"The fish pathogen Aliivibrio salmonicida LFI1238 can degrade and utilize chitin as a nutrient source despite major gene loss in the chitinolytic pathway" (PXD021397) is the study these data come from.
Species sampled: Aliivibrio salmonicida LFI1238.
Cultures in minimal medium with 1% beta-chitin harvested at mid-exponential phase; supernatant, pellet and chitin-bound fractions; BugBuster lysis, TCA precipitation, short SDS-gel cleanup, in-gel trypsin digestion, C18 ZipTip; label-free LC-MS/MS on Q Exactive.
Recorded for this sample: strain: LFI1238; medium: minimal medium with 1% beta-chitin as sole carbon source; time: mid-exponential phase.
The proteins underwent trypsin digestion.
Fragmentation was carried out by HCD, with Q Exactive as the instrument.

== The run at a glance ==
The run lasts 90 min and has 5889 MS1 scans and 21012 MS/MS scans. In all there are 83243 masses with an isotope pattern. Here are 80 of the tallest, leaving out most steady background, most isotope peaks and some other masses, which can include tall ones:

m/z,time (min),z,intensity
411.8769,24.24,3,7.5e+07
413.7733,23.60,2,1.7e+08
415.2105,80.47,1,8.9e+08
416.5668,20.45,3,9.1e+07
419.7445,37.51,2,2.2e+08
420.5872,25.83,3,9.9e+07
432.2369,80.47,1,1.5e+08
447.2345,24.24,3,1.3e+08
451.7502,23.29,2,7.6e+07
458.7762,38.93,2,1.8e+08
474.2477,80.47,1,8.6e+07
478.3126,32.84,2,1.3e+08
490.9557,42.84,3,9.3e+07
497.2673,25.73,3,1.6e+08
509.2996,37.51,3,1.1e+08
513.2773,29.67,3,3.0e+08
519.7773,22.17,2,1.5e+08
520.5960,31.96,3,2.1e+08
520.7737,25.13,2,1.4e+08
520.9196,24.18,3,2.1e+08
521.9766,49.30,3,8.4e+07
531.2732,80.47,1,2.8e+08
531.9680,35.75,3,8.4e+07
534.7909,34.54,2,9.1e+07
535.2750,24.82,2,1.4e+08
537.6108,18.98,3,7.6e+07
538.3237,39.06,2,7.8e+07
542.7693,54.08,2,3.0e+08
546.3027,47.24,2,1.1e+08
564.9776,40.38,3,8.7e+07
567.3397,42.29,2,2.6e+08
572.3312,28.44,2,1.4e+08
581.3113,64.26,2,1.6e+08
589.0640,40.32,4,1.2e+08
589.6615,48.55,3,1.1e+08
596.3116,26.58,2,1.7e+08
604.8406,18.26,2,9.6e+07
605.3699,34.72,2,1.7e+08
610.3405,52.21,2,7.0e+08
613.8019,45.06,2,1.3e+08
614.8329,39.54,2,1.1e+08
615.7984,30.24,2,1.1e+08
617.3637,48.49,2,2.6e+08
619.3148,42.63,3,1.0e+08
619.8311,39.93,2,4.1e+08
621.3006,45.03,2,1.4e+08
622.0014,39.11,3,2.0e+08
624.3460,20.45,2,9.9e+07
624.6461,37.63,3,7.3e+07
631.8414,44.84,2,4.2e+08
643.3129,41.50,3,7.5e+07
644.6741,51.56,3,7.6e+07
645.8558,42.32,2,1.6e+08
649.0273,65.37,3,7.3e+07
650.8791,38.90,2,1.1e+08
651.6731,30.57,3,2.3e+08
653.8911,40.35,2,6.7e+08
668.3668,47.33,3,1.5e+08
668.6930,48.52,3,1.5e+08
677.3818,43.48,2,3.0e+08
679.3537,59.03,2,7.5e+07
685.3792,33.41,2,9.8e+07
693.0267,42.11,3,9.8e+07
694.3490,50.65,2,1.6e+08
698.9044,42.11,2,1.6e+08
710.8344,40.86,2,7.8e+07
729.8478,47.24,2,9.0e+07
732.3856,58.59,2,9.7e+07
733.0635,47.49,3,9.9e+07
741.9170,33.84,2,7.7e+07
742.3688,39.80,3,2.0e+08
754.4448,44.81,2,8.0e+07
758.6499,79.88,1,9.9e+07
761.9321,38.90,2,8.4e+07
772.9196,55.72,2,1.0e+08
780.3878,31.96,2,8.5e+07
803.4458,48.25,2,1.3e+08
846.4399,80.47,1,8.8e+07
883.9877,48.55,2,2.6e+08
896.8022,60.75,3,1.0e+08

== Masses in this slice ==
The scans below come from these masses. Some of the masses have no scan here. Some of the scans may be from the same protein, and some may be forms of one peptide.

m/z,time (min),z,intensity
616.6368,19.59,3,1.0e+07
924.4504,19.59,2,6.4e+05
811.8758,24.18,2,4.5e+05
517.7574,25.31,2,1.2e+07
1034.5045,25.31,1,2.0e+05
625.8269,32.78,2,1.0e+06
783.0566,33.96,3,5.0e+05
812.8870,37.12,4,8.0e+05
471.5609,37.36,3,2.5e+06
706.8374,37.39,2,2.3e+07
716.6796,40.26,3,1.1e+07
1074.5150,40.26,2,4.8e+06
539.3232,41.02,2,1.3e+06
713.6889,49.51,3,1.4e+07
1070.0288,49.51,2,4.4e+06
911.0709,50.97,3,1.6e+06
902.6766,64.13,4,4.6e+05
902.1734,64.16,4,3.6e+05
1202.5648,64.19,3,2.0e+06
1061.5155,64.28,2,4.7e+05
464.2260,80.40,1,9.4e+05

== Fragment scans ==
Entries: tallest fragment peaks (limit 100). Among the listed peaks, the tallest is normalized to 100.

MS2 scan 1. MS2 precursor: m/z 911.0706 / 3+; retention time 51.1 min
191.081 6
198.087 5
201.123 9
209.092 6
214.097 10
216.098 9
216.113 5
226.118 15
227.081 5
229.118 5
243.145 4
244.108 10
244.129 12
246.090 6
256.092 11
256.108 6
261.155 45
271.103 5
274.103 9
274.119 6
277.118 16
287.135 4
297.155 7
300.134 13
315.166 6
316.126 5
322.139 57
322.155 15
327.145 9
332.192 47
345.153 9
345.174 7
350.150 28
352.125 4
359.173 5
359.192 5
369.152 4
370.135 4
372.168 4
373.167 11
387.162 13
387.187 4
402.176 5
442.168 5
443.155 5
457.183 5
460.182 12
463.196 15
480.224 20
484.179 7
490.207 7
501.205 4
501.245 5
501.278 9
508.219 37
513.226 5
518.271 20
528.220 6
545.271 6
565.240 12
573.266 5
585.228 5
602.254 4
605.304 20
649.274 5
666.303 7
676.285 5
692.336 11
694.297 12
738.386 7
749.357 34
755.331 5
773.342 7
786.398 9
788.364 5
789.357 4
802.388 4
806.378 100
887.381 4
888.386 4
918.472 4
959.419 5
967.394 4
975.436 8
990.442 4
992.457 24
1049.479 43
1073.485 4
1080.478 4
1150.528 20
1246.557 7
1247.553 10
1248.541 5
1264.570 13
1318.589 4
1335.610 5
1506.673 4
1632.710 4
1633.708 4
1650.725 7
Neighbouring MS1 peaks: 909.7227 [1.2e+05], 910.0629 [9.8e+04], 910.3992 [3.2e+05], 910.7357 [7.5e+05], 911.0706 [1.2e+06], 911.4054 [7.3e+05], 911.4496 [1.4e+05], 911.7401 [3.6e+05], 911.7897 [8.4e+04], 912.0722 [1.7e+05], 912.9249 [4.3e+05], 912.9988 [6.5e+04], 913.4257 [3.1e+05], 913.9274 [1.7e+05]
Interpretation: SAYWWGTDIGSGNANTGWGGSSWANK at M+1
Estimated probability: 0.99
Other contenders: none in contention
Source protein: Exported protein (VSAL_II0821, B6ES89)
Ions assigned: 806.378 [y8]; 322.139 [b3]; 332.192 [y3]; 261.155 [y2]; 1049.479 [y10]; 508.219 [b4]; 749.357 [y7]; 350.150 [internal YW]; 992.457 [y9]; 1150.528 [y11]; 518.271 [y4]; 480.224 [a4]; 605.304 [y5]; 322.155 [internal YW-CO]; 1264.570 [y12]; 244.129 [y2-NH3]; 460.182 [internal WGTD]; 694.297 [b5]; 256.092 [internal GTD-H2O]; 692.336 [y6]; 373.167 [internal WW]; 244.108 [internal WG]; 1247.553 [y12-NH3]; 216.098 [internal NT]; 345.153 [internal WGT]; 274.103 [internal GTD]; 327.145 [internal WGT-H2O]; 201.123 [internal DI-CO]; 975.436 [y9-NH3]; 1246.557 [y12-H2O]; 490.207 [b4-H2O]; 666.303 [a5]; 1650.725 [y17]; 274.119 [internal SW]; 315.166 [y3-NH3]; 256.108 [internal SW-H2O]; 216.113 [internal WG-CO]; 1335.610 [y13]; 198.087 [internal NT-H2O]; 402.176 [internal TGWG]; 676.285 [b5-H2O]; 229.118 [internal DI]; 316.126 [internal GSGN]; 501.245 [y4-NH3]; 788.364 [y8-H2O]; 1633.708 [y17-NH3]; 372.168 [internal WAN]; 789.357 [y8-NH3]; 387.187 [internal GTDI]; 1318.589 [y13-NH3]; 1080.478 [b9]; 967.394 [b8]; 1506.673 [y15]; 243.145 [y2-H2O]; 990.442 [y20^2]; 287.135 [internal ANT]; 1632.710 [y17-H2O]

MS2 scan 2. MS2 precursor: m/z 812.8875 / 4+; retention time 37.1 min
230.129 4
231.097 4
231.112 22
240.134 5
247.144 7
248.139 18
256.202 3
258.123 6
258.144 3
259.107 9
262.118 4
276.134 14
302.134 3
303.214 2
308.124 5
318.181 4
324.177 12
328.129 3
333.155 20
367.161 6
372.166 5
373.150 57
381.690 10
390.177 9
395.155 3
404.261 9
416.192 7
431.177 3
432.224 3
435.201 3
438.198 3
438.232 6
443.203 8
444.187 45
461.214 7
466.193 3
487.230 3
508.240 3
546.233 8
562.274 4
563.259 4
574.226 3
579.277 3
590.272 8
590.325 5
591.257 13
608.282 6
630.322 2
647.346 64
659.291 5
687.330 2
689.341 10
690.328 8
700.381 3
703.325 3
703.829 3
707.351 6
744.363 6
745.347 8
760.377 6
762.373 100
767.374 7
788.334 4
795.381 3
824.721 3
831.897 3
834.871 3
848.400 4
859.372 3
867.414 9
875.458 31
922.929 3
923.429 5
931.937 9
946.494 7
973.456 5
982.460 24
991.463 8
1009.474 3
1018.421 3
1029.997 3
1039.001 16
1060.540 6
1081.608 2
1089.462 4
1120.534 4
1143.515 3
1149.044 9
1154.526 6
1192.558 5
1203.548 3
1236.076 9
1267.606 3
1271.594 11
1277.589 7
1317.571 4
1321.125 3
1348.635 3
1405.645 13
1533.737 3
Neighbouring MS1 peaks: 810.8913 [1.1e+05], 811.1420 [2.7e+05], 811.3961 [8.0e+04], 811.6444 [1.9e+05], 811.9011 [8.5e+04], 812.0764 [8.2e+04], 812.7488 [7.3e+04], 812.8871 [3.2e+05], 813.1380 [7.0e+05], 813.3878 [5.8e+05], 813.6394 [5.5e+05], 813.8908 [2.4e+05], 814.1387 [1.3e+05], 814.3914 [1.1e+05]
Interpretation: QFNAFVASSGYLTEAEKGAGC[Carbamidomethyl]NAIN[Deamidated]GGETKR
Estimated probability: 0.99
Other contenders: none in contention
Source protein: Exported protein (VSAL_II0821, B6ES89)
Ions assigned: 762.373 [y7]; 647.346 [y6]; 373.150 [b3-NH3]; 444.187 [b4-NH3]; 875.458 [y8]; 982.460 [y19^2]; 333.155 [internal FNA]; 248.139 [a2]; 1039.001 [y20^2]; 276.134 [b2]; 591.257 [b5-NH3]; 1405.645 [y14]; 324.177 [y6^2]; 1271.594 [y25^2]; 381.690 [y7^2]; 689.341 [b6-H2O]; 867.414 [y17^2]; 390.177 [b3]; 1149.044 [y22^2]; 259.107 [b2-NH3]; 1236.076 [y24^2]; 931.937 [y18^2]; 404.261 [y3]; 590.272 [b5-H2O]; 443.203 [b4-H2O]; 991.463 [b10-H2O]; 690.328 [b6-NH3]; 745.347 [y7-NH3]; 946.494 [y9]; 767.374 [y15^2]; 1277.589 [y12]; 461.214 [b4]; 247.144 [internal FV]; 1154.526 [b11-H2O]; 760.377 [b7-H2O]; 438.232 [y8^2]; 707.351 [b6]; 608.282 [b5]; 258.123 [b2-H2O]; 744.363 [y7-H2O]; 1060.540 [y10]; 308.124 [internal SGY]; 590.325 [y5]; 973.456 [y19-H2O^2]; 240.134 [internal EK-H2O]; 1192.558 [y23^2]; 372.166 [b3-H2O]; 923.429 [y18-NH3^2]; 1120.534 [y21^2]; 848.400 [b8-NH3]; 262.118 [internal FN]; 318.181 [internal AFV]; 231.097 [internal TE]; 831.897 [y16^2]; 302.134 [internal TEA]; 922.929 [y18-H2O^2]; 432.224 [internal NAFV]; 1009.474 [b10]; 431.177 [internal TEAE]; 1203.548 [y11-NH3]; 795.381 [y23^3]; 1533.737 [y15]; 1029.997 [y20-H2O^2]; 395.155 [internal SSGY]; 703.829 [y14^2 iso1]; 1321.125 [y26^2]; 1267.606 [b12-H2O]; 258.144 [internal EK]; 703.325 [y14^2]; 1143.515 [b22-NH3^2]; 1348.635 [y13]; 303.214 [y2]; 630.322 [y6-NH3]

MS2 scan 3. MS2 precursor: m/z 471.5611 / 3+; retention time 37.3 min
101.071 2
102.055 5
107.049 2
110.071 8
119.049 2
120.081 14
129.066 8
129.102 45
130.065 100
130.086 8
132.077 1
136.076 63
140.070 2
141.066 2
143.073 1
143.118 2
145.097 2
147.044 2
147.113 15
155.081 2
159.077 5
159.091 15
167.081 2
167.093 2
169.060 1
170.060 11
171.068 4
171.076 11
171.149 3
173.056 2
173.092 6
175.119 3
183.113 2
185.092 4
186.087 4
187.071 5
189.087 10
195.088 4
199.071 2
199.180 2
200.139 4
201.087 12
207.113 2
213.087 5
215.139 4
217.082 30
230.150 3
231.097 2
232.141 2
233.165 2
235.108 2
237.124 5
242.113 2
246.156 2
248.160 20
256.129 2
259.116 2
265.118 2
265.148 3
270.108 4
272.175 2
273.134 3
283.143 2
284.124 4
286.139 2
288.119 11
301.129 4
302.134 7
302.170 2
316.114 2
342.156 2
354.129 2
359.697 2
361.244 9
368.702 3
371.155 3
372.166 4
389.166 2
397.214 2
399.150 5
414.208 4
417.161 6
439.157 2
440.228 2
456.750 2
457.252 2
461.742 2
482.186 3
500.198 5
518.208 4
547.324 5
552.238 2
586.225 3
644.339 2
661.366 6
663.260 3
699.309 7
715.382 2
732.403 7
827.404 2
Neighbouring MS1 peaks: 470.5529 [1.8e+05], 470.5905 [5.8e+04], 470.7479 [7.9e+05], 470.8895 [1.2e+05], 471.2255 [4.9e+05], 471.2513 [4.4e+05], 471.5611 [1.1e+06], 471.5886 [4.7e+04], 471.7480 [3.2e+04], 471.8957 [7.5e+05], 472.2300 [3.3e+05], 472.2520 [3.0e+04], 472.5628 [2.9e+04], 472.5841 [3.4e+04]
Interpretation: TDAETYANWLTK
Estimated probability: 0.99
Other contenders: none in contention
Source protein: Exported protein (VSAL_II0821, B6ES89)
Ions assigned: 136.076 [imm Y]; 129.102 [y1-H2O]; 217.082 [b2]; 248.160 [y2]; 147.113 [y1]; 159.091 [imm W]; 288.119 [b3]; 189.087 [a2]; 361.244 [y3]; 130.086 [y1-NH3]; 302.134 [internal AET]; 732.403 [y6]; 417.161 [b4]; 661.366 [y5]; 102.055 [imm E]; 500.198 [b5-H2O]; 399.150 [b4-H2O]; 547.324 [y4]; 284.124 [internal AET-H2O]; 270.108 [b3-H2O]; 372.166 [internal ANW]; 518.208 [b5]; 230.150 [y2-H2O]; 663.260 [b6-H2O]; 316.114 [internal DAE]; 715.382 [y6-NH3]; 199.071 [b2-H2O]; 389.166 [a4]; 644.339 [y5-NH3]

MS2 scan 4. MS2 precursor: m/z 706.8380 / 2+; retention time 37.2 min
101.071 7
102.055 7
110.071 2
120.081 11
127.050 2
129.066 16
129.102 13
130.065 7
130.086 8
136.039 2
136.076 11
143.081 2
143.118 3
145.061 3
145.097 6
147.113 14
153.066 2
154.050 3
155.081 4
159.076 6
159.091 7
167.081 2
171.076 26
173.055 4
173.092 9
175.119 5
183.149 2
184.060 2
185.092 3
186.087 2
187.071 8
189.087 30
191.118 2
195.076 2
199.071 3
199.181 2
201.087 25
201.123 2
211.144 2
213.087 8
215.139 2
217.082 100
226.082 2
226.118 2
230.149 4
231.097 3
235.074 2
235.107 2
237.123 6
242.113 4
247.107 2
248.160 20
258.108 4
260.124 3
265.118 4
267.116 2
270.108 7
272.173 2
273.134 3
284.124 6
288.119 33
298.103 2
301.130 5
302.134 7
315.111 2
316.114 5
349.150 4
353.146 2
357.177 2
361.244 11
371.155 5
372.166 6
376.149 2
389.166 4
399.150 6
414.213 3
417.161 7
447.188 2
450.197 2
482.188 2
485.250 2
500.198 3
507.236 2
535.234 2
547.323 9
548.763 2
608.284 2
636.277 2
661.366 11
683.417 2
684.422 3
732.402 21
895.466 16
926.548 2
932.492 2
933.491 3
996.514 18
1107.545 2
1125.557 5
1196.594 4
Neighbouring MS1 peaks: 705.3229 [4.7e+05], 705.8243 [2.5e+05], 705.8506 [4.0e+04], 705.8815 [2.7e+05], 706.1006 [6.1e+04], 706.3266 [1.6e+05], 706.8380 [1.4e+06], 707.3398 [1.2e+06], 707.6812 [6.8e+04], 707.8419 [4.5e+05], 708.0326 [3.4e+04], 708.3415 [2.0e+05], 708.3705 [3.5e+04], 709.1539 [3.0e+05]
Same neutral mass as scan 3, in a different charge state and at about the same time. Shared peaks include scan 3's b3, b4, y1, y2, y3, y4, y5 and y6.
Interpretation: TDAETYANWLTK
Estimated probability: 0.99
Other contenders: none in contention
Source protein: Exported protein (VSAL_II0821, B6ES89)
Ions assigned: 217.082 [b2]; 288.119 [b3]; 189.087 [a2]; 201.087 [internal AE]; 732.402 [y6]; 248.160 [y2]; 996.514 [y8]; 895.466 [y7]; 147.113 [y1]; 129.102 [y1-H2O]; 361.244 [y3]; 136.076 [imm Y]; 661.366 [y5]; 173.092 [internal AE-CO]; 547.323 [y4]; 187.071 [internal DA]; 130.086 [y1-NH3]; 213.087 [internal ET-H2O]; 302.134 [internal AET]; 102.055 [imm E]; 270.108 [b3-H2O]; 159.091 [imm W]; 417.161 [b4]; 237.123 [internal TY-CO]; 159.076 [internal DA-CO]; 372.166 [internal ANW]; 399.150 [b4-H2O]; 284.124 [internal AET-H2O]; 1125.557 [y9]; 316.114 [internal DAE]; 301.130 [internal NW]; 265.118 [internal TY]; 389.166 [a4]; 230.149 [y2-H2O]; 349.150 [internal YAN]; 1196.594 [y10]; 231.097 [internal ET]; 500.198 [b5-H2O]; 273.134 [internal NW-CO]; 414.213 [internal NWL]; 199.071 [b2-H2O]; 260.124 [a3]; 215.139 [internal LT]; 1107.545 [y9-H2O]; 186.087 [internal AN]; 247.107 [internal TY-H2O]; 235.107 [internal YA]; 450.197 [internal TYAN]; 485.250 [internal ANWL]; 298.103 [internal DAE-H2O]

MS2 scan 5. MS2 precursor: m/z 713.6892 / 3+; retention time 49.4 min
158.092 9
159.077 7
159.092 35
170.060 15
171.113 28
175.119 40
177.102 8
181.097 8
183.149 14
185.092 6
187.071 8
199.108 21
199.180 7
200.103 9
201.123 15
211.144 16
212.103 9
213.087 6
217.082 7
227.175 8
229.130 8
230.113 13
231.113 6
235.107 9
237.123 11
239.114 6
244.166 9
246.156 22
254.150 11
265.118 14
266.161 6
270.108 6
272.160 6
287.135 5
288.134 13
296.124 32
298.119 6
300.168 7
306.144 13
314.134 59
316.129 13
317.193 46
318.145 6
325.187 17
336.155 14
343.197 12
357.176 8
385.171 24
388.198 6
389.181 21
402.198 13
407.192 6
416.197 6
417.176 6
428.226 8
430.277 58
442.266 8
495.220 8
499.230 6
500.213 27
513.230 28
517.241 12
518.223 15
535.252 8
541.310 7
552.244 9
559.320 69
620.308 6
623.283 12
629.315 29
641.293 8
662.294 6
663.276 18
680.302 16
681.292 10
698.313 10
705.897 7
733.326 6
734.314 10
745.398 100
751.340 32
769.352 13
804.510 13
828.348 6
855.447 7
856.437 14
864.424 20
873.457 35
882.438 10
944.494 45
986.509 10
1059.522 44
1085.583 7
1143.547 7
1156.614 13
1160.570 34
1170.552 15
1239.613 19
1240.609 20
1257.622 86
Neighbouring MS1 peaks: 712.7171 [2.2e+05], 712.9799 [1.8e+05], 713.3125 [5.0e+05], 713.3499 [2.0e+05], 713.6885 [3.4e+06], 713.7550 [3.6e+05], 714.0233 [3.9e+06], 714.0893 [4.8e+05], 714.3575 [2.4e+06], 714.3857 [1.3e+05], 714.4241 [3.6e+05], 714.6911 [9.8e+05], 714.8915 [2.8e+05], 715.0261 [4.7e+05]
Interpretation: QTGFTYALPTDAQWEIAAR
Estimated probability: 0.99
Other contenders: none in contention
Source protein: Exported protein (VSAL_II0821, B6ES89)
Ions assigned: 745.398 [y6]; 1257.622 [y11]; 559.320 [y5]; 314.134 [internal PTD]; 430.277 [y4]; 317.193 [y3]; 944.494 [y8]; 1059.522 [y9]; 175.119 [y1]; 159.092 [imm W]; 873.457 [y7]; 1160.570 [y10]; 751.340 [b7-H2O]; 296.124 [internal PTD-H2O]; 629.315 [y11^2]; 171.113 [internal PT-CO]; 513.230 [internal PTDAQ]; 385.171 [internal PTDA]; 246.156 [y2]; 199.108 [internal PT]; 1240.609 [y11-H2O iso1]; 864.424 [b8-H2O]; 1239.613 [y11-H2O]; 211.144 [internal LP]; 680.302 [b6-H2O]; 518.223 [b5-NH3]; 856.437 [y7-NH3]; 183.149 [internal LP-CO]; 265.118 [internal TY]; 336.155 [internal TYA]; 288.134 [internal WE-CO]; 769.352 [b7]; 316.129 [internal WE]; 230.113 [b2]; 306.144 [internal TGF]; 517.241 [b5-H2O]; 237.123 [internal TY-CO]; 698.313 [b6]; 882.438 [b8]; 681.292 [b6-NH3]; 212.103 [b2-H2O]; 158.092 [y1-NH3]; 200.103 [internal AQ]; 235.107 [internal YA]; 229.130 [y2-NH3]; 181.097 [internal PT-H2O]; 428.226 [y7-H2O^2]; 535.252 [b5]; 187.071 [internal DA]; 300.168 [y3-NH3]; 541.310 [y5-H2O]; 159.077 [internal TG]; 217.082 [internal TD]; 1143.547 [y10-NH3]; 855.447 [y7-H2O]; 407.192 [internal TGFT]; 417.176 [b4-NH3]; 270.108 [b3-NH3]; 298.119 [internal WE-H2O]; 213.087 [b2-NH3]; 620.308 [y11-H2O^2]; 318.145 [internal TYA-H2O]; 416.197 [b4-H2O]; 287.135 [b3]

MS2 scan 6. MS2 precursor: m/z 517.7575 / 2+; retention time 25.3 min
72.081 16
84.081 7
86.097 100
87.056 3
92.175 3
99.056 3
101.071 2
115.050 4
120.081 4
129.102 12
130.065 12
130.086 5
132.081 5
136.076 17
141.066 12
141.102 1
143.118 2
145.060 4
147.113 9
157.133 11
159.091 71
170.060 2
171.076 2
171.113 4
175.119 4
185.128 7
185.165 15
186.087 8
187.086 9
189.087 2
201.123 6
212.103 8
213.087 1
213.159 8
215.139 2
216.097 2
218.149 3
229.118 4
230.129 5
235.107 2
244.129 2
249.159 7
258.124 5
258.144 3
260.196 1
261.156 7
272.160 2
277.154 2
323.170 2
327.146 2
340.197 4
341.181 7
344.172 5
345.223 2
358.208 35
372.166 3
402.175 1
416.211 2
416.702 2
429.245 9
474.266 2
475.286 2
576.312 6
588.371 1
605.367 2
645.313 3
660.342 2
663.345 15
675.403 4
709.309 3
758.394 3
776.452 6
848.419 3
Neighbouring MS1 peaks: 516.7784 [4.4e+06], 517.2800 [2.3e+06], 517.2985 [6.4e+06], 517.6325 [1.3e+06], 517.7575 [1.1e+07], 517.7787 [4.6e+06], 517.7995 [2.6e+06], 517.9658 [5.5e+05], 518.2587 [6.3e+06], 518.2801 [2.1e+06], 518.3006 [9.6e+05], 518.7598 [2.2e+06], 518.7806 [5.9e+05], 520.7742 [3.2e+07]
Interpretation: GGAWSFAPNK
Estimated probability: 0.99
Other contenders: none in contention
Source protein: Exported protein (VSAL_II0821, B6ES89)
Ions assigned: 159.091 [imm W]; 358.208 [y3]; 663.345 [y6]; 129.102 [y1-H2O]; 147.113 [y1]; 429.245 [y4]; 186.087 [b3]; 261.156 [y2]; 341.181 [y3-NH3]; 84.081 [imm K-NH3]; 576.312 [y5]; 344.172 [a4]; 130.086 [y1-NH3]; 115.050 [b2]; 120.081 [imm F]; 340.197 [y3-H2O]; 87.056 [a2]; 372.166 [b4]; 416.702 [y7-NH3^2]; 244.129 [y2-NH3]; 323.170 [y6-H2O^2]; 416.211 [y7-H2O^2]; 402.175 [internal GAWS]
Another precursor seems to contribute: SGITSLSQLK (2+), giving 145.060 [b2]; 258.144 [b3]; 260.196 [y2]; 475.286 [y4]; 588.371 [y5]; 675.403 [y6]; 776.452 [y7]

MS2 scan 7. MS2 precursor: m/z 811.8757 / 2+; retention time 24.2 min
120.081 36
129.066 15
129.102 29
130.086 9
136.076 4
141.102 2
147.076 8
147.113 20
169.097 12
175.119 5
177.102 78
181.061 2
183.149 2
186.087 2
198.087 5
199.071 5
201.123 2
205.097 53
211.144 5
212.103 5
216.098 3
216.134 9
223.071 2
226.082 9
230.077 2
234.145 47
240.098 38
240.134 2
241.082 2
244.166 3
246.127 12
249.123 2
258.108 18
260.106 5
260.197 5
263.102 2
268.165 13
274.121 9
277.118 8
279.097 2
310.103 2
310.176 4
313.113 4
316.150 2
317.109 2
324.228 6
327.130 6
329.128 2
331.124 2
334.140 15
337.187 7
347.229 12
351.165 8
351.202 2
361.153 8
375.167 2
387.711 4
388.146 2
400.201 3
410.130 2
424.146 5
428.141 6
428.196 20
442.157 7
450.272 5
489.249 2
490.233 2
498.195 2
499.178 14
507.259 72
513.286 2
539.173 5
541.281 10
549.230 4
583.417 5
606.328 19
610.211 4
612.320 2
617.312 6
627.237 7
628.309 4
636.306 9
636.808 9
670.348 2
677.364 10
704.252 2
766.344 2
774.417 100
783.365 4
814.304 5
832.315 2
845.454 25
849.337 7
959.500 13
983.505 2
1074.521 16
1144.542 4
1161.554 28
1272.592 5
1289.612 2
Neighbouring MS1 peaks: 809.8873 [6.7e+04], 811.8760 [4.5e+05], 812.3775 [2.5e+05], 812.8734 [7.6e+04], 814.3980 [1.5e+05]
Interpretation: GFEQSDNAPAVC[Carbamidomethyl]ISK
Estimated probability: 0.99
Other contenders: none in contention
Source protein: Exported protein (VSAL_II0821, B6ES89)
Ions assigned: 774.417 [y7]; 177.102 [a2]; 507.259 [y4]; 205.097 [b2]; 234.145 [y2]; 240.098 [internal EQ-H2O]; 120.081 [imm F]; 129.102 [y1-H2O]; 1161.554 [y11]; 845.454 [y8]; 428.196 [internal PAVC[Carbamidomethyl]]; 147.113 [y1]; 606.328 [y5]; 258.108 [internal EQ]; 1074.521 [y10]; 334.140 [b3]; 959.500 [y9]; 268.165 [internal PAV]; 246.127 [internal C[Carbamidomethyl]I-CO]; 347.229 [y3]; 169.097 [internal AP]; 677.364 [y6]; 541.281 [internal PAVC[Carbamidomethyl]I]; 636.306 [y12-H2O^2]; 636.808 [y12-H2O^2 iso1]; 274.121 [internal C[Carbamidomethyl]I]; 216.134 [y2-H2O]; 130.086 [y1-NH3]; 361.153 [internal C[Carbamidomethyl]IS]; 277.118 [internal FE]; 849.337 [b8]; 1272.592 [y12-NH3]; 260.106 [internal VC[Carbamidomethyl]]; 198.087 [internal QS-H2O]; 387.711 [y7^2]; 628.309 [internal PAVC[Carbamidomethyl]IS]; 783.365 [y14^2]; 549.230 [b5]; 313.113 [internal QSD-H2O]; 216.098 [internal QS]; 230.077 [internal DN]; 1289.612 [y12]; 201.123 [internal IS]; 388.146 [internal SDNA]; 141.102 [internal AP-CO]; 331.124 [internal QSD]; 832.315 [b8-NH3]; 317.109 [internal SDN]; 489.249 [y4-H2O]; 490.233 [y4-NH3]; 240.134 [internal APA]; 186.087 [internal NA]; 249.123 [internal FE-CO]

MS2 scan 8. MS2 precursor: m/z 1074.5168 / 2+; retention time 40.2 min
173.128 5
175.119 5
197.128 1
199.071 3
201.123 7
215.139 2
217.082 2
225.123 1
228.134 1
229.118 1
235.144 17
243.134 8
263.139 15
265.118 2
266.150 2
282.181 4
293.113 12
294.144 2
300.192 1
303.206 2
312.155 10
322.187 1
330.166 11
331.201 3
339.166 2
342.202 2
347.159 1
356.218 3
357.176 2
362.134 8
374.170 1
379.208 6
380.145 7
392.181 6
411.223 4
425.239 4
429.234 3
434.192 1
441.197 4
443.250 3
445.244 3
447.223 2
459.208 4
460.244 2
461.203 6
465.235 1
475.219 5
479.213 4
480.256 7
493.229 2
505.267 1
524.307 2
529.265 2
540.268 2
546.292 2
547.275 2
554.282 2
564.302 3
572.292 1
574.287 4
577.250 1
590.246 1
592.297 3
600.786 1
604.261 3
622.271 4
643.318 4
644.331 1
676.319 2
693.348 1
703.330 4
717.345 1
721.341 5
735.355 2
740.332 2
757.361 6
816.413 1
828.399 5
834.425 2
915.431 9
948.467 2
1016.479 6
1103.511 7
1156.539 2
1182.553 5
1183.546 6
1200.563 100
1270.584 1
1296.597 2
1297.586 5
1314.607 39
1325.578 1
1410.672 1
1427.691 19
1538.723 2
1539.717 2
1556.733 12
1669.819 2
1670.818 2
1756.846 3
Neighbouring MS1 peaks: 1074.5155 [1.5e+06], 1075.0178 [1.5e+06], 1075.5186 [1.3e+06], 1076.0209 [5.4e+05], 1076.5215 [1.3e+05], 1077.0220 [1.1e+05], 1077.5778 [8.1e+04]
Interpretation: VYESLELNPSTSANYTGFR
Estimated probability: 0.99
Other contenders: none in contention
Source protein: Exported protein (VSAL_II0821, B6ES89)
Ions assigned: 1200.563 [y11]; 1314.607 [y12]; 1427.691 [y13]; 235.144 [a2]; 263.139 [b2]; 1556.733 [y14]; 293.113 [internal YE]; 330.166 [internal ESL]; 312.155 [internal ESL-H2O]; 915.431 [y8]; 243.134 [internal LE]; 362.134 [internal YES-H2O]; 201.123 [internal SL]; 380.145 [internal YES]; 480.256 [y4]; 1103.511 [y10]; 1183.546 [y11-NH3]; 1016.479 [y9]; 392.181 [b3]; 379.208 [y3]; 757.361 [y6]; 461.203 [b4-H2O]; 828.399 [y7]; 175.119 [y1]; 721.341 [b6]; 1182.553 [y11-H2O]; 173.128 [internal SL-CO]; 1297.586 [y12-NH3]; 479.213 [b4]; 643.318 [y5]; 574.287 [b5-H2O]; 459.208 [internal ESLE]; 703.330 [b6-H2O]; 564.302 [a5]; 199.071 [internal ES-H2O]; 443.250 [internal SLEL]; 592.297 [b5]; 1756.846 [y16]; 356.218 [internal LEL]; 1539.717 [y14-NH3]; 1670.818 [y15 iso1]; 217.082 [internal ES]; 265.118 [internal YT]; 1296.597 [y12-H2O]; 493.229 [internal YESL]; 1669.819 [y15]; 339.166 [internal ELN-H2O]; 357.176 [internal ELN]; 215.139 [internal LE-CO]; 834.425 [b7]; 948.467 [b8]; 740.332 [y6-NH3]; 1538.723 [y14-H2O]; 225.123 [internal LE-H2O]; 1410.672 [y13-NH3]; 228.134 [internal LN]; 600.786 [y11^2]; 693.348 [a6]; 322.187 [y2]; 816.413 [b7-H2O]; 374.170 [b3-H2O]

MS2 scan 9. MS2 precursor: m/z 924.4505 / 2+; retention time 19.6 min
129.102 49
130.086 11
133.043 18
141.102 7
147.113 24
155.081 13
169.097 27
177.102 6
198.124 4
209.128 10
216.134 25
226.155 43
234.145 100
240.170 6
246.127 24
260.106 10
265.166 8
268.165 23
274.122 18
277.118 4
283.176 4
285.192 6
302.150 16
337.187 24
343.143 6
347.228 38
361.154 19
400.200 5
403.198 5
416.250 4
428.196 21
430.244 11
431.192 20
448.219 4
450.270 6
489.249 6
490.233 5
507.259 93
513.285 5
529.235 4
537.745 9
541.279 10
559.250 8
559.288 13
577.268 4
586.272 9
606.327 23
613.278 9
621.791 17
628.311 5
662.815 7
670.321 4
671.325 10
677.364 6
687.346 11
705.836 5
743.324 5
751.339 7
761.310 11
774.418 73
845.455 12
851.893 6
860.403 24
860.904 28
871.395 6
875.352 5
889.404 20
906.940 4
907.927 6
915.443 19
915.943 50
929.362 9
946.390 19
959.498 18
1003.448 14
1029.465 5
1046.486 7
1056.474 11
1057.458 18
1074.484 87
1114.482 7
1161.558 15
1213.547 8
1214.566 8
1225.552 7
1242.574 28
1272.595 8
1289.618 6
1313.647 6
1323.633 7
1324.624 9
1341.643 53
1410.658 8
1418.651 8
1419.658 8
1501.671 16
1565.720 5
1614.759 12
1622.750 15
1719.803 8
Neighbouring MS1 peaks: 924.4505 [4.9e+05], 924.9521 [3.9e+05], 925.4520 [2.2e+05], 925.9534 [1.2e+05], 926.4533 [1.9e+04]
Relative to scan 7, the neutral mass is about 225.15 Da heavier. Recurring here: scan 7's y4, y5, y6, y7, y8, y9, y11 and y12. Moved by the same mass: that scan's b2 to 430.244 (b4 here), b3 to 559.288 (b5 here), b8 to 1074.484 (b10 here).
Interpretation: KPGFEQSDNAPAVC[Carbamidomethyl]ISK
Estimated probability: 0.99
Other contenders: none in contention
Source protein: Exported protein (VSAL_II0821, B6ES89)
Ions assigned: 234.145 [y2]; 507.259 [y4]; 1074.484 [b10]; 774.418 [y7]; 1341.643 [b13]; 915.943 [parent-NH3^2]; 129.102 [y1-H2O]; 226.155 [b2]; 347.228 [y3]; 860.904 [y16^2 iso1]; 1242.574 [b12]; 169.097 [internal AP]; 216.134 [y2-H2O]; 147.113 [y1]; 860.403 [y16^2]; 246.127 [internal C[Carbamidomethyl]I-CO]; 268.165 [internal PAV]; 606.327 [y5]; 428.196 [internal PAVC[Carbamidomethyl]]; 889.404 [b8]; 431.192 [internal PGFE]; 361.154 [internal C[Carbamidomethyl]IS]; 915.443 [parent-H2O^2]; 959.498 [y9]; 133.043 [imm C(cam)]; 274.122 [internal C[Carbamidomethyl]I]; 1057.458 [b10-NH3]; 621.791 [b12^2]; 302.150 [internal PGF]; 1501.671 [b14]; 1161.558 [y11]; 1622.750 [y15]; 1003.448 [b9]; 559.288 [b5]; 155.081 [internal PG]; 1614.759 [b15]; 845.455 [y8]; 130.086 [y1-NH3]; 430.244 [b4]; 687.346 [b6]; 1056.474 [b10-H2O]; 209.128 [b2-NH3]; 260.106 [internal VC[Carbamidomethyl]]; 541.279 [b5-H2O]; 671.325 [b13^2]; 613.278 [b12-NH3^2]; 537.745 [b10^2]; 1324.624 [b13-NH3]; 586.272 [b11^2]; 265.166 [b3-H2O]; 1419.658 [y13 iso1]; 1418.651 [y13]; 559.250 [internal PGFEQ]; 1719.803 [y16]; 1272.595 [y12-NH3]; 1046.486 [a10]; 1323.633 [b13-H2O]; 141.102 [internal AP-CO]; 1225.552 [b12-NH3]; 662.815 [b13-NH3^2]; 751.339 [b14^2]; 1289.618 [y12]; 871.395 [b8-H2O]; 489.249 [y4-H2O]; 343.143 [internal C[Carbamidomethyl]IS-H2O]; 851.893 [y16-NH3^2]; 677.364 [y6]; 1313.647 [a13]; 628.311 [internal PAVC[Carbamidomethyl]IS]; 490.233 [y4-NH3]; 1565.720 [y14]; 670.321 [b6-NH3]; 529.235 [b10-NH3^2]; 577.268 [b11-H2O^2]; 277.118 [internal FE]; 283.176 [b3]

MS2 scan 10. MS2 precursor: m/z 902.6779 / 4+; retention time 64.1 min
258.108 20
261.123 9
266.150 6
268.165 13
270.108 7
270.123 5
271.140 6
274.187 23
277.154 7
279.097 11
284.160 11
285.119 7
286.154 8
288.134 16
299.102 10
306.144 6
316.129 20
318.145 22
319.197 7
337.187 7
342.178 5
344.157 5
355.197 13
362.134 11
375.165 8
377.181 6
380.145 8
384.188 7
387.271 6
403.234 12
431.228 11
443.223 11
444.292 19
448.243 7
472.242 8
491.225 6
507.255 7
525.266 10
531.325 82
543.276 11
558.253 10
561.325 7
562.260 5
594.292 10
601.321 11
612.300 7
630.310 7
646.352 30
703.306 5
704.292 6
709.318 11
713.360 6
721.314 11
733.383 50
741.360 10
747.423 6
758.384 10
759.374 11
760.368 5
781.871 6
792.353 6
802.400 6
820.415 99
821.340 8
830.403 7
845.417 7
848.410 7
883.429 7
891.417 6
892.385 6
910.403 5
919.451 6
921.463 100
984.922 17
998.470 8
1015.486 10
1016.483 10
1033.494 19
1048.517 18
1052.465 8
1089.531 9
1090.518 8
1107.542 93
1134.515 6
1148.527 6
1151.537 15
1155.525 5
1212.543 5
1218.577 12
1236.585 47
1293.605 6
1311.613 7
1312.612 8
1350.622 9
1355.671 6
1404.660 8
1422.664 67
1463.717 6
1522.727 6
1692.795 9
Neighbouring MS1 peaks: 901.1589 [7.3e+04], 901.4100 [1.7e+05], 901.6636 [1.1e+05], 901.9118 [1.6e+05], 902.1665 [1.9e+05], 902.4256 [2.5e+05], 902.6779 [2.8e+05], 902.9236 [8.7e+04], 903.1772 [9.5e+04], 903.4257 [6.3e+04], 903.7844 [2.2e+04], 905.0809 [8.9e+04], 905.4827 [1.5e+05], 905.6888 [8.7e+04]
Interpretation: STSPVASFAANPYGIYDTAGNVWEWTSSDSGIVR at M+2
Estimated probability: 0.98
Other contenders: none in contention
Source protein: Exported protein (VSAL_II0821, B6ES89)
Ions assigned: 921.463 [y9]; 820.415 [y8]; 1107.542 [y10]; 531.325 [y5]; 1422.664 [y12]; 733.383 [y7]; 1236.585 [y11]; 646.352 [y6]; 274.187 [y2]; 318.145 [internal PYG]; 258.108 [b3-H2O]; 316.129 [internal WE]; 1033.494 [b11]; 444.292 [y4]; 288.134 [internal WT]; 268.165 [internal PVA]; 355.197 [internal SPVA]; 1218.577 [y11-H2O]; 543.276 [b6]; 431.228 [internal PYGI]; 279.097 [internal YD]; 284.160 [internal SPV]; 362.134 [internal YDT-H2O]; 709.318 [internal PYGIYD]; 1016.483 [b11-H2O iso1]; 594.292 [internal PYGIY]; 525.266 [b6-H2O]; 1015.486 [b11-H2O]; 1089.531 [y10-H2O]; 1350.622 [b14]; 1692.795 [y15]; 261.123 [internal PY]; 380.145 [internal YDT]; 472.242 [b5]; 1090.518 [y10-NH3]; 1404.660 [y12-H2O]; 375.165 [internal NPY]; 286.154 [internal VW]; 630.310 [b7]; 830.403 [b9-H2O]; 848.410 [b9]; 277.154 [internal IY]; 612.300 [b7-H2O]; 377.181 [internal ASFA]; 387.271 [y3]; 802.400 [y8-H2O]; 271.140 [internal GNV]; 1463.717 [b15]; 1148.527 [y21-NH3^2]; 1293.605 [b13]; 306.144 [internal ASF]; 919.451 [b10]; 266.150 [internal SPV-H2O]; 270.123 [internal WT-H2O]; 344.157 [internal TAGN]; 342.178 [internal AGNV]

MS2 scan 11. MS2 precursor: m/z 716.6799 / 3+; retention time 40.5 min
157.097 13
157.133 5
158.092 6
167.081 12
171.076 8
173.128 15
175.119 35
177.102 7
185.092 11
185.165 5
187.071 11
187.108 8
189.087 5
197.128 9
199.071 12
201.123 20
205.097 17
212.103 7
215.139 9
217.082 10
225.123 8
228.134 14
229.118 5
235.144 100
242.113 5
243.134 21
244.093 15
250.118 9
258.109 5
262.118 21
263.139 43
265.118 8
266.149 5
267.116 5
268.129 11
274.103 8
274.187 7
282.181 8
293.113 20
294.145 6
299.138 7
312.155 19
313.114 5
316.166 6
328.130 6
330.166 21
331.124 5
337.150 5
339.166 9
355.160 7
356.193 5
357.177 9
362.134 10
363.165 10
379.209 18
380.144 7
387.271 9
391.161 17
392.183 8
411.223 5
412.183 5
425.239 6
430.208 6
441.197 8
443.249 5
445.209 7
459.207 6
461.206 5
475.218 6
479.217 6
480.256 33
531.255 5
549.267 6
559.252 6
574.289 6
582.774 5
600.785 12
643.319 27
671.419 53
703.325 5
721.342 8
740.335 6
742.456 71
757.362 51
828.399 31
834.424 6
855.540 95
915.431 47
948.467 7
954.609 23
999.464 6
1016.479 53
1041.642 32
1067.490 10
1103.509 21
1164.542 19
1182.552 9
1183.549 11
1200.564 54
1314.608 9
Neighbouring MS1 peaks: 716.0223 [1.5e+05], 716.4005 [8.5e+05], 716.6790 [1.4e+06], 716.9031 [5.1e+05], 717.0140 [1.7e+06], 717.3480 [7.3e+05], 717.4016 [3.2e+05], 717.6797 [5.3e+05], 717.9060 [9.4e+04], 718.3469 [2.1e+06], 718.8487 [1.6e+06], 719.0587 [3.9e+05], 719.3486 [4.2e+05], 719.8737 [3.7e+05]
The same neutral mass as scan 8, at another charge and at about the same time. Shared peaks include scan 8's y6, y7, y8, y9, y10, y11, y11^2 and y12.
Interpretation: VYESLELNPSTSANYTGFR
Estimated probability: 0.99
Other contenders: none in contention
Source protein: Exported protein (VSAL_II0821, B6ES89)
Ions assigned: 235.144 [a2]; 1200.564 [y11]; 1016.479 [y9]; 757.362 [y6]; 915.431 [y8]; 263.139 [b2]; 175.119 [y1]; 480.256 [y4]; 828.399 [y7]; 643.319 [y5]; 1103.509 [y10]; 243.134 [internal LE]; 330.166 [internal ESL]; 201.123 [internal SL]; 293.113 [internal YE]; 312.155 [internal ESL-H2O]; 379.209 [y3]; 205.097 [internal GF]; 173.128 [internal SL-CO]; 228.134 [internal LN]; 157.097 [internal PS-CO]; 600.785 [y11^2]; 167.081 [internal PS-H2O]; 199.071 [internal ES-H2O]; 185.092 [internal PS]; 1183.549 [y11-H2O iso1]; 362.134 [internal YES-H2O]; 217.082 [internal ES]; 357.177 [internal ELN]; 339.166 [internal ELN-H2O]; 1314.608 [y12]; 1182.552 [y11-H2O]; 215.139 [internal LE-CO]; 171.076 [internal ST-H2O]; 265.118 [internal YT]; 392.183 [b3]; 721.342 [b6]; 225.123 [internal LE-H2O]; 948.467 [b8]; 380.144 [internal YES]; 177.102 [internal GF-CO]; 212.103 [internal NP]; 834.424 [b7]; 459.207 [internal ESLE]; 158.092 [y1-NH3]; 574.289 [b5-H2O]; 740.335 [y6-NH3]; 479.217 [b4]; 443.249 [internal SLEL]; 703.325 [b6-H2O]; 461.206 [b4-H2O]; 189.087 [internal ST]

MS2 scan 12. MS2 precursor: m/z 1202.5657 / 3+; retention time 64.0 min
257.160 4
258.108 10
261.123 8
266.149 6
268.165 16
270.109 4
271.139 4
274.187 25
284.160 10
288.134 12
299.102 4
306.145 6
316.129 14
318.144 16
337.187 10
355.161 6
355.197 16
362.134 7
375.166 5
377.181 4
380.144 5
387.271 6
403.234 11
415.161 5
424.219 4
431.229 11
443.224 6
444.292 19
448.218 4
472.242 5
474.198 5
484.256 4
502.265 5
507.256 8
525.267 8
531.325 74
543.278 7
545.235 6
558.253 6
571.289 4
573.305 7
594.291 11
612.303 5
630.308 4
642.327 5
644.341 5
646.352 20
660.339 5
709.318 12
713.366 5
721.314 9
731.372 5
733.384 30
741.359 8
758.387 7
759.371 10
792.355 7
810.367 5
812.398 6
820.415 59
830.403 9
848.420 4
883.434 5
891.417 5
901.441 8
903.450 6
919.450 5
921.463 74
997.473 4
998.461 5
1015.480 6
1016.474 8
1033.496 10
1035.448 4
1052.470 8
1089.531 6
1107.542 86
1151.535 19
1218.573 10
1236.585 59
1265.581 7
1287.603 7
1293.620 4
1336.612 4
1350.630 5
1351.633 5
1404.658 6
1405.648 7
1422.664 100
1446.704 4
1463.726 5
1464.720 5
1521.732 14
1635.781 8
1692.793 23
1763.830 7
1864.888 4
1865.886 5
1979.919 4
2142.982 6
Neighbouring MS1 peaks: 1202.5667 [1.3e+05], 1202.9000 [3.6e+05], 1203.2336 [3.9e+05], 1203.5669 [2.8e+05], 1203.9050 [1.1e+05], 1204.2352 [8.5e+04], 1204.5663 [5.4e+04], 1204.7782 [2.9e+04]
Interpretation: STSPVASFAANPYGIYDTAGNVWEWTSSDSGIVR
Estimated probability: 0.99
Other contenders: none in contention
Source protein: Exported protein (VSAL_II0821, B6ES89)
Ions assigned: 1422.664 [y12]; 1107.542 [y10]; 921.463 [y9]; 531.325 [y5]; 820.415 [y8]; 1236.585 [y11]; 733.384 [y7]; 274.187 [y2]; 1692.793 [y15]; 646.352 [y6]; 444.292 [y4]; 318.144 [internal PYG]; 268.165 [internal PVA]; 355.197 [internal SPVA]; 1521.732 [y13]; 316.129 [internal WE]; 288.134 [internal WT]; 709.318 [internal PYGIYD]; 431.229 [internal PYGI]; 594.291 [internal PYGIY]; 759.371 [b8-H2O]; 1033.496 [b11]; 284.160 [internal SPV]; 1218.573 [y11-H2O]; 258.108 [b3-H2O]; 830.403 [b9-H2O]; 525.267 [b6-H2O]; 1016.474 [b11-NH3]; 261.123 [internal PY]; 901.441 [b10-H2O]; 1635.781 [y14]; 543.278 [b6]; 1405.648 [y12-NH3]; 362.134 [internal YDT-H2O]; 1763.830 [y16]; 573.305 [internal PVASFA]; 355.161 [b4-H2O]; 306.145 [internal ASF]; 903.450 [y9-H2O]; 1015.480 [b11-H2O]; 2142.982 [y19]; 266.149 [internal SPV-H2O]; 387.271 [y3]; 1089.531 [y10-H2O]; 1404.658 [y12-H2O]; 1464.720 [b15 iso1]; 1865.886 [y17 iso1]; 380.144 [internal YDT]; 612.303 [b7-H2O]; 919.450 [b10]; 472.242 [b5]; 1351.633 [b14 iso1]; 502.265 [internal PVASF]; 1463.726 [b15]; 1350.630 [b14]; 375.166 [internal NPY]; 848.420 [b9]; 1293.620 [b13]; 257.160 [y2-NH3]; 630.308 [b7]; 1979.919 [y18]; 271.139 [internal GNV]; 377.181 [internal ASFA]; 1864.888 [y17]

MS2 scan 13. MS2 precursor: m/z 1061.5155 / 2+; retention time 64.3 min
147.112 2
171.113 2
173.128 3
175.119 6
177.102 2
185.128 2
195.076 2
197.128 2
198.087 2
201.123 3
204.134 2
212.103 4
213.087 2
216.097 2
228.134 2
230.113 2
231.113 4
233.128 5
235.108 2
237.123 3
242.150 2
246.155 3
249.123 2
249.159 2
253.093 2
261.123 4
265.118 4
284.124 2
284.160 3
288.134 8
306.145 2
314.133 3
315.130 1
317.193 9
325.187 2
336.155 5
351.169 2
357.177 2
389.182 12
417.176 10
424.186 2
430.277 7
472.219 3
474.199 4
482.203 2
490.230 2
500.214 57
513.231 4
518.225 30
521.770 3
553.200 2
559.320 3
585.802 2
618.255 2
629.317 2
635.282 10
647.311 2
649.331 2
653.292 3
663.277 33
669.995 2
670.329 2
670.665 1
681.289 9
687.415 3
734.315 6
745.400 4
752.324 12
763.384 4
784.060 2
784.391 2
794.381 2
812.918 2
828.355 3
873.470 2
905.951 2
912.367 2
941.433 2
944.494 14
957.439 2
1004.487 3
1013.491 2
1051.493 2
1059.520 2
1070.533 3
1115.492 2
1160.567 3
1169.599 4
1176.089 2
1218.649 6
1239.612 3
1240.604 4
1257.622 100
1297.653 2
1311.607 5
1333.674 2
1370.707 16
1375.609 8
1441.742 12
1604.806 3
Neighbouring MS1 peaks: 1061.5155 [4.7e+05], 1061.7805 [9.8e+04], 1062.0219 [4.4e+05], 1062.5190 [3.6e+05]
Compared with scan 5, the neutral mass is about 17.03 Da lighter. Shared peaks include scan 5's y4, y5, y6, y8, y9, y10, y11 and y11^2. Moved by the same mass: that scan's b2 to 213.087, b5 to 518.225, b6 to 681.289, b7 to 752.324.
Interpretation: [Gln->pyro-Glu]-QTGFTYALPTDAQWEIAAR
Estimated probability: 0.99
Other contenders: none in contention
Source protein: Exported protein (VSAL_II0821, B6ES89)
Ions assigned: 1257.622 [y11]; 500.214 [b5-H2O]; 663.277 [b6-H2O]; 518.225 [b5]; 1370.707 [y12]; 944.494 [y8]; 389.182 [a4]; 752.324 [b7]; 1441.742 [y13]; 417.176 [b4]; 681.289 [b6]; 317.193 [y3]; 288.134 [internal TGF-H2O]; 430.277 [y4]; 175.119 [y1]; 734.315 [b7-H2O]; 336.155 [internal TYA]; 513.231 [internal PTDAQ]; 265.118 [internal TY]; 231.113 [internal FT-H2O]; 745.400 [y6]; 1240.604 [y11-NH3]; 1239.612 [y11-H2O]; 246.155 [y2]; 1604.806 [y14]; 559.320 [y5]; 653.292 [a6]; 237.123 [internal TY-CO]; 314.133 [internal PTD]; 1160.567 [y10]; 306.145 [internal TGF]; 213.087 [b2]; 1059.520 [y9]; 629.317 [y11^2]; 490.230 [a5]; 249.123 [internal FT]; 235.108 [internal YA]; 195.076 [b2-H2O]; 185.128 [internal AL]; 315.130 [internal DAQ]
Another precursor seems to contribute: HDNADKLYIVQIDVGEQSLQTVTSLVPYYTEEELM[Oxidation]GK (4+), giving 147.112 [y1]; 204.134 [y2]; 253.093 [b2]; 351.169 [y3]; 553.200 [b5]; 794.381 [b7]; 957.439 [b8]; 1070.533 [b9]; 1115.492 [y9]; 1169.599 [b10]; 1297.653 [b11]; 1375.609 [y11]

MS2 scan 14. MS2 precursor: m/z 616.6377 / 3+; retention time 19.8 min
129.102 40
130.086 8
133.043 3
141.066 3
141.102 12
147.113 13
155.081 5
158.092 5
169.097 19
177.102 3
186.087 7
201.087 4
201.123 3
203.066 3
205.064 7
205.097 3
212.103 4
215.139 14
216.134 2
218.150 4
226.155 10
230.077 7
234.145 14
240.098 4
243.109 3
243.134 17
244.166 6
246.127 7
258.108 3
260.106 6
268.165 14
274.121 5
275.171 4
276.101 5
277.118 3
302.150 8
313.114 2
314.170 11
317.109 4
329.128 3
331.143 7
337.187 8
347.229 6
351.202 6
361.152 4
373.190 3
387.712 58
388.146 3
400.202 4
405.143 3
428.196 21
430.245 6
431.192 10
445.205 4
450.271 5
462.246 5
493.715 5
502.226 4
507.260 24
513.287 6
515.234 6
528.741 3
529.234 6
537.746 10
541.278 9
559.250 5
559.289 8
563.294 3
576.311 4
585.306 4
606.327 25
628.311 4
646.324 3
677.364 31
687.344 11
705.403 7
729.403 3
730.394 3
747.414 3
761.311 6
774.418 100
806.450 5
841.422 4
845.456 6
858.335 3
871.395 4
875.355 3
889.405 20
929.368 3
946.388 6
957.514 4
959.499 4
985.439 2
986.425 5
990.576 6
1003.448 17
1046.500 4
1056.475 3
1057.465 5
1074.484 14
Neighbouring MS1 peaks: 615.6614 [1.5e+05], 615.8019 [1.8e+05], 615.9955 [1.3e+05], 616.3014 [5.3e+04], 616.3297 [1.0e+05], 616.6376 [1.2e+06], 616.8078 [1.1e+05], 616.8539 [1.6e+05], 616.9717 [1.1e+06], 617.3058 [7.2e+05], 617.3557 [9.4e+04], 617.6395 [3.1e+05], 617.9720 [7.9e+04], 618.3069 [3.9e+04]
The same neutral mass as scan 9, in a different charge state and at about the same time. Recurring here: that scan's y2, y3, y4, y5, y6, y7, y8 and y9.
Interpretation: KPGFEQSDNAPAVC[Carbamidomethyl]ISK
Estimated probability: 0.99
Other contenders: none in contention
Source protein: Exported protein (VSAL_II0821, B6ES89)
Ions assigned: 774.418 [y7]; 387.712 [y7^2]; 129.102 [y1-H2O]; 677.364 [y6]; 606.327 [y5]; 507.260 [y4]; 428.196 [internal PAVC[Carbamidomethyl]]; 889.405 [b8]; 169.097 [internal AP]; 1003.448 [b9]; 268.165 [internal PAV]; 234.145 [y2]; 1074.484 [b10]; 147.113 [y1]; 141.102 [internal AP-CO]; 687.344 [b6]; 537.746 [b10^2]; 431.192 [internal PGFE]; 226.155 [b2]; 541.278 [b5-H2O]; 559.289 [b5]; 130.086 [y1-NH3]; 302.150 [internal PGF]; 331.143 [internal AVC[Carbamidomethyl]]; 246.127 [internal C[Carbamidomethyl]I-CO]; 230.077 [internal DN]; 186.087 [internal NA]; 347.229 [y3]; 260.106 [internal VC[Carbamidomethyl]]; 430.245 [b4]; 845.456 [y8]; 529.234 [b10-NH3^2]; 559.250 [internal PGFEQ]; 155.081 [internal PG]; 158.092 [internal NA-CO]; 1057.465 [b10-NH3]; 274.121 [internal C[Carbamidomethyl]I]; 986.425 [b9-NH3]; 493.715 [b9-NH3^2]; 502.226 [b9^2]; 959.499 [y9]; 317.109 [internal SDN]; 628.311 [internal PAVC[Carbamidomethyl]IS]; 361.152 [internal C[Carbamidomethyl]IS]; 240.098 [internal EQ-H2O]; 445.205 [b8^2]; 871.395 [b8-H2O]; 177.102 [internal GF-CO]; 1056.475 [b10-H2O]; 203.066 [internal SD]; 205.097 [internal GF]; 373.190 [internal VC[Carbamidomethyl]I]; 133.043 [imm C(cam)]; 201.123 [internal IS]; 258.108 [internal EQ]; 528.741 [b10-H2O^2]; 388.146 [internal SDNA]; 277.118 [internal FE]; 985.439 [b9-H2O]; 216.134 [y2-H2O]

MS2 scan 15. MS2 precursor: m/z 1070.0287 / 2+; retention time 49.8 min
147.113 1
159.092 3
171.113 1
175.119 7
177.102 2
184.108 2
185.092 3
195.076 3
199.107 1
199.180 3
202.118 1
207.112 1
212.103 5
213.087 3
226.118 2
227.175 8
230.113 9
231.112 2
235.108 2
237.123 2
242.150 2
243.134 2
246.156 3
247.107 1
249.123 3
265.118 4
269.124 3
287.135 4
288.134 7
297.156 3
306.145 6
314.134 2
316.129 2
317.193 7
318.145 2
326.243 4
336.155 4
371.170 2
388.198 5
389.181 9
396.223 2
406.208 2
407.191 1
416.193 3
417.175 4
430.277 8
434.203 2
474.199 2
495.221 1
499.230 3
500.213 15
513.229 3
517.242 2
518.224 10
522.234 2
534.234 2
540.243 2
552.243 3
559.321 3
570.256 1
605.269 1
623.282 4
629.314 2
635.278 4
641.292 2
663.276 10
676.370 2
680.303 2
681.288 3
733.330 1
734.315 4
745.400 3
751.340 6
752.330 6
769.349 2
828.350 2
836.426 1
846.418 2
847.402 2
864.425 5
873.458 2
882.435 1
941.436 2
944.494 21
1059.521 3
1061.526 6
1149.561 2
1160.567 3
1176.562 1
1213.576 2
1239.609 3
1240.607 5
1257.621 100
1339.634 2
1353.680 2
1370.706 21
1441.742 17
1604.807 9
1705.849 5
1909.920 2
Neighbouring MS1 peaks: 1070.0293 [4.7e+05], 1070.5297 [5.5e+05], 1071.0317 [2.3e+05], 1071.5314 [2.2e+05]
The same neutral mass as scan 5, in a different charge state and at about the same time. Recurring here: that scan's y5, y6, y7, y8, y9, y10, y11 and y11^2.
Interpretation: QTGFTYALPTDAQWEIAAR
Estimated probability: 0.99
Other contenders: none in contention
Source protein: Exported protein (VSAL_II0821, B6ES89)
Ions assigned: 1257.621 [y11]; 944.494 [y8]; 1370.706 [y12]; 1441.742 [y13]; 518.224 [b5-NH3]; 1604.807 [y14]; 230.113 [b2]; 430.277 [y4]; 175.119 [y1]; 288.134 [internal WE-CO]; 317.193 [y3]; 306.145 [internal TGF]; 752.330 [b7-NH3]; 751.340 [b7-H2O]; 1705.849 [y15]; 212.103 [b2-H2O]; 1240.607 [y11-H2O iso1]; 864.425 [b8-H2O]; 336.155 [internal TYA]; 417.175 [b4-NH3]; 265.118 [internal TY]; 287.135 [b3]; 269.124 [b3-H2O]; 1160.567 [y10]; 213.087 [b2-NH3]; 745.400 [y6]; 1059.521 [y9]; 416.193 [b4-H2O]; 1239.609 [y11-H2O]; 559.321 [y5]; 681.288 [b6-NH3]; 246.156 [y2]; 513.229 [internal PTDAQ]; 249.123 [internal FT]; 159.092 [imm W]; 517.242 [b5-H2O]; 237.123 [internal TY-CO]; 769.349 [b7]; 235.108 [internal YA]; 318.145 [internal TYA-H2O]; 231.112 [internal FT-H2O]; 406.208 [a4]; 873.458 [y7]; 434.203 [b4]; 314.134 [internal PTD]; 629.314 [y11^2]; 680.303 [b6-H2O]; 316.129 [internal WE]; 243.134 [internal EI]; 1353.680 [y12-NH3]; 247.107 [internal TY-H2O]; 407.191 [internal TGFT]; 207.112 [internal YA-CO]; 171.113 [internal PT-CO]; 202.118 [a2]; 199.107 [internal PT]; 882.435 [b8]

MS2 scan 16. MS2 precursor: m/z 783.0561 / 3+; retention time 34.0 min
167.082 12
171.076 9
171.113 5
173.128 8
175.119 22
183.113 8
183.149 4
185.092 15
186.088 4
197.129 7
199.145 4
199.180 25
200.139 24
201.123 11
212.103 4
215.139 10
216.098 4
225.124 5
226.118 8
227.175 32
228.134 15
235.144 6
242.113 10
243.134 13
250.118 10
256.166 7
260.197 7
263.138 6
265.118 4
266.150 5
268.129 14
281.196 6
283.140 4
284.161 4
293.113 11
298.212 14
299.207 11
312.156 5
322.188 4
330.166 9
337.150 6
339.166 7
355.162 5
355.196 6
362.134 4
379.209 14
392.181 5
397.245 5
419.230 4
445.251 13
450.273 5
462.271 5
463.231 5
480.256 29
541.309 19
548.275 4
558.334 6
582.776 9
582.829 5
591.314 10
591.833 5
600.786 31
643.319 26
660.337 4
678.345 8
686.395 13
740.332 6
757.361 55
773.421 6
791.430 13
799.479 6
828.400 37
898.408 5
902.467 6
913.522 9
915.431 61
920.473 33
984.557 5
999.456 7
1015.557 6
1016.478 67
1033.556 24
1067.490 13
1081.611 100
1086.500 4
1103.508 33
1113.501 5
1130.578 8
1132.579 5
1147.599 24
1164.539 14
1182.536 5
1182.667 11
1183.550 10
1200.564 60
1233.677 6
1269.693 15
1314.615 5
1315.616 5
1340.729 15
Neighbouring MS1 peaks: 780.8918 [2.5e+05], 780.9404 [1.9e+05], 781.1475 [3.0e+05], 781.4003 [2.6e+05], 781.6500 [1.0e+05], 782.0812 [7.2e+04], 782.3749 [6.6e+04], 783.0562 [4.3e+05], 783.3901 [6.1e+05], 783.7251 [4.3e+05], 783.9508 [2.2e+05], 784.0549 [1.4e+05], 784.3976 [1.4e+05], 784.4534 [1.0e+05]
Relative to scan 8, this peptide measures about 199.13 Da heavier. Shared peaks include scan 8's y6, y7, y8, y9, y10, y11, y11^2 and y12. Shifted by that mass: that scan's b2 to 462.271 (b4 here), b3 to 591.314 (b5 here), b4 to 678.345 (b6 here), b5 to 791.430 (b7 here), b6 to 920.473 (b8 here).
Interpretation: AKVYESLELNPSTSANYTGFR
Estimated probability: 0.99
Other contenders: none in contention
Source protein: Exported protein (VSAL_II0821, B6ES89)
Ions assigned: 1016.478 [y9]; 915.431 [y8]; 1200.564 [y11]; 757.361 [y6]; 828.400 [y7]; 1103.508 [y10]; 920.473 [b8]; 600.786 [y11^2]; 480.256 [y4]; 643.319 [y5]; 1033.556 [b9]; 1147.599 [b10]; 200.139 [b2]; 175.119 [y1]; 228.134 [internal LN]; 185.092 [internal PS]; 379.209 [y3]; 243.134 [internal LE]; 791.430 [b7]; 167.082 [internal PS-H2O]; 299.207 [b3]; 201.123 [internal SL]; 293.113 [internal YE]; 591.314 [b5]; 215.139 [internal LE-CO]; 330.166 [internal ESL]; 1130.578 [b10-NH3]; 173.128 [internal SL-CO]; 678.345 [b6]; 183.113 [b2-NH3]; 999.456 [y9-NH3]; 263.138 [internal VY]; 773.421 [b7-H2O]; 281.196 [b3-H2O]; 740.332 [y6-NH3]; 902.467 [b8-H2O]; 235.144 [internal VY-CO]; 312.156 [internal ESL-H2O]; 1315.616 [y12 iso1]; 1314.615 [y12]; 392.181 [internal VYE]; 462.271 [b4]; 463.231 [y4-NH3]; 898.408 [y8-NH3]; 225.124 [internal LE-H2O]; 186.088 [internal AN]; 212.103 [internal NP]; 265.118 [internal YT]; 660.337 [b6-H2O]; 322.188 [y2]
Another precursor seems to contribute: LLASTPANIQIGGGVR (2+), giving 227.175 [b2]; 298.212 [b3]; 445.251 [y5]; 558.334 [y6]; 686.395 [y7]; 799.479 [y8]; 913.522 [y9]; 984.557 [y10]; 1081.611 [y11]; 1269.693 [y13]; 1340.729 [y14]

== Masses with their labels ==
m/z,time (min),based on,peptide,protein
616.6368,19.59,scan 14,KPGFEQSDNAPAVC[Carbamidomethyl]ISK,Exported protein (B6ES89)
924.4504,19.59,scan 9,KPGFEQSDNAPAVC[Carbamidomethyl]ISK,Exported protein (B6ES89)
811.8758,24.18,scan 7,GFEQSDNAPAVC[Carbamidomethyl]ISK,Exported protein (B6ES89)
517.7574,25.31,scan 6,GGAWSFAPNK,Exported protein (B6ES89)
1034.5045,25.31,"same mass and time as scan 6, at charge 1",GGAWSFAPNK,Exported protein (B6ES89)
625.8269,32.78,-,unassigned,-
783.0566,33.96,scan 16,AKVYESLELNPSTSANYTGFR,Exported protein (B6ES89)
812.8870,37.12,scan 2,QFNAFVASSGYLTEAEKGAGC[Carbamidomethyl]NAIN[Deamidated]GGETKR,Exported protein (B6ES89)
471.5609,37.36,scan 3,TDAETYANWLTK,Exported protein (B6ES89)
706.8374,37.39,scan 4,TDAETYANWLTK,Exported protein (B6ES89)
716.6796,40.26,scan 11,VYESLELNPSTSANYTGFR,Exported protein (B6ES89)
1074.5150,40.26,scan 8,VYESLELNPSTSANYTGFR,Exported protein (B6ES89)
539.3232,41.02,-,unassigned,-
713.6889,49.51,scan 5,QTGFTYALPTDAQWEIAAR,Exported protein (B6ES89)
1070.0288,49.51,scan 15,QTGFTYALPTDAQWEIAAR,Exported protein (B6ES89)
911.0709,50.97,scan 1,SAYWWGTDIGSGNANTGWGGSSWANK at M+1,Exported protein (B6ES89)
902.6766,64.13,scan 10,STSPVASFAANPYGIYDTAGNVWEWTSSDSGIVR at M+2,Exported protein (B6ES89)
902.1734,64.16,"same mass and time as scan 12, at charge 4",STSPVASFAANPYGIYDTAGNVWEWTSSDSGIVR,Exported protein (B6ES89)
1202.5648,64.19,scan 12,STSPVASFAANPYGIYDTAGNVWEWTSSDSGIVR,Exported protein (B6ES89)
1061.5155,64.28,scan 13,[Gln->pyro-Glu]-QTGFTYALPTDAQWEIAAR,Exported protein (B6ES89)
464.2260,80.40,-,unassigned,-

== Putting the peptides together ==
- Scans 1, 2, 3, 4, 5, 6, 7, 8, 9, 10, 11, 12, 13, 14, 15 and 16: 10 peptides of Exported protein (VSAL_II0821, B6ES89). These scans cover residues 439-469, 477-524 and 529-619 of its 624 residues.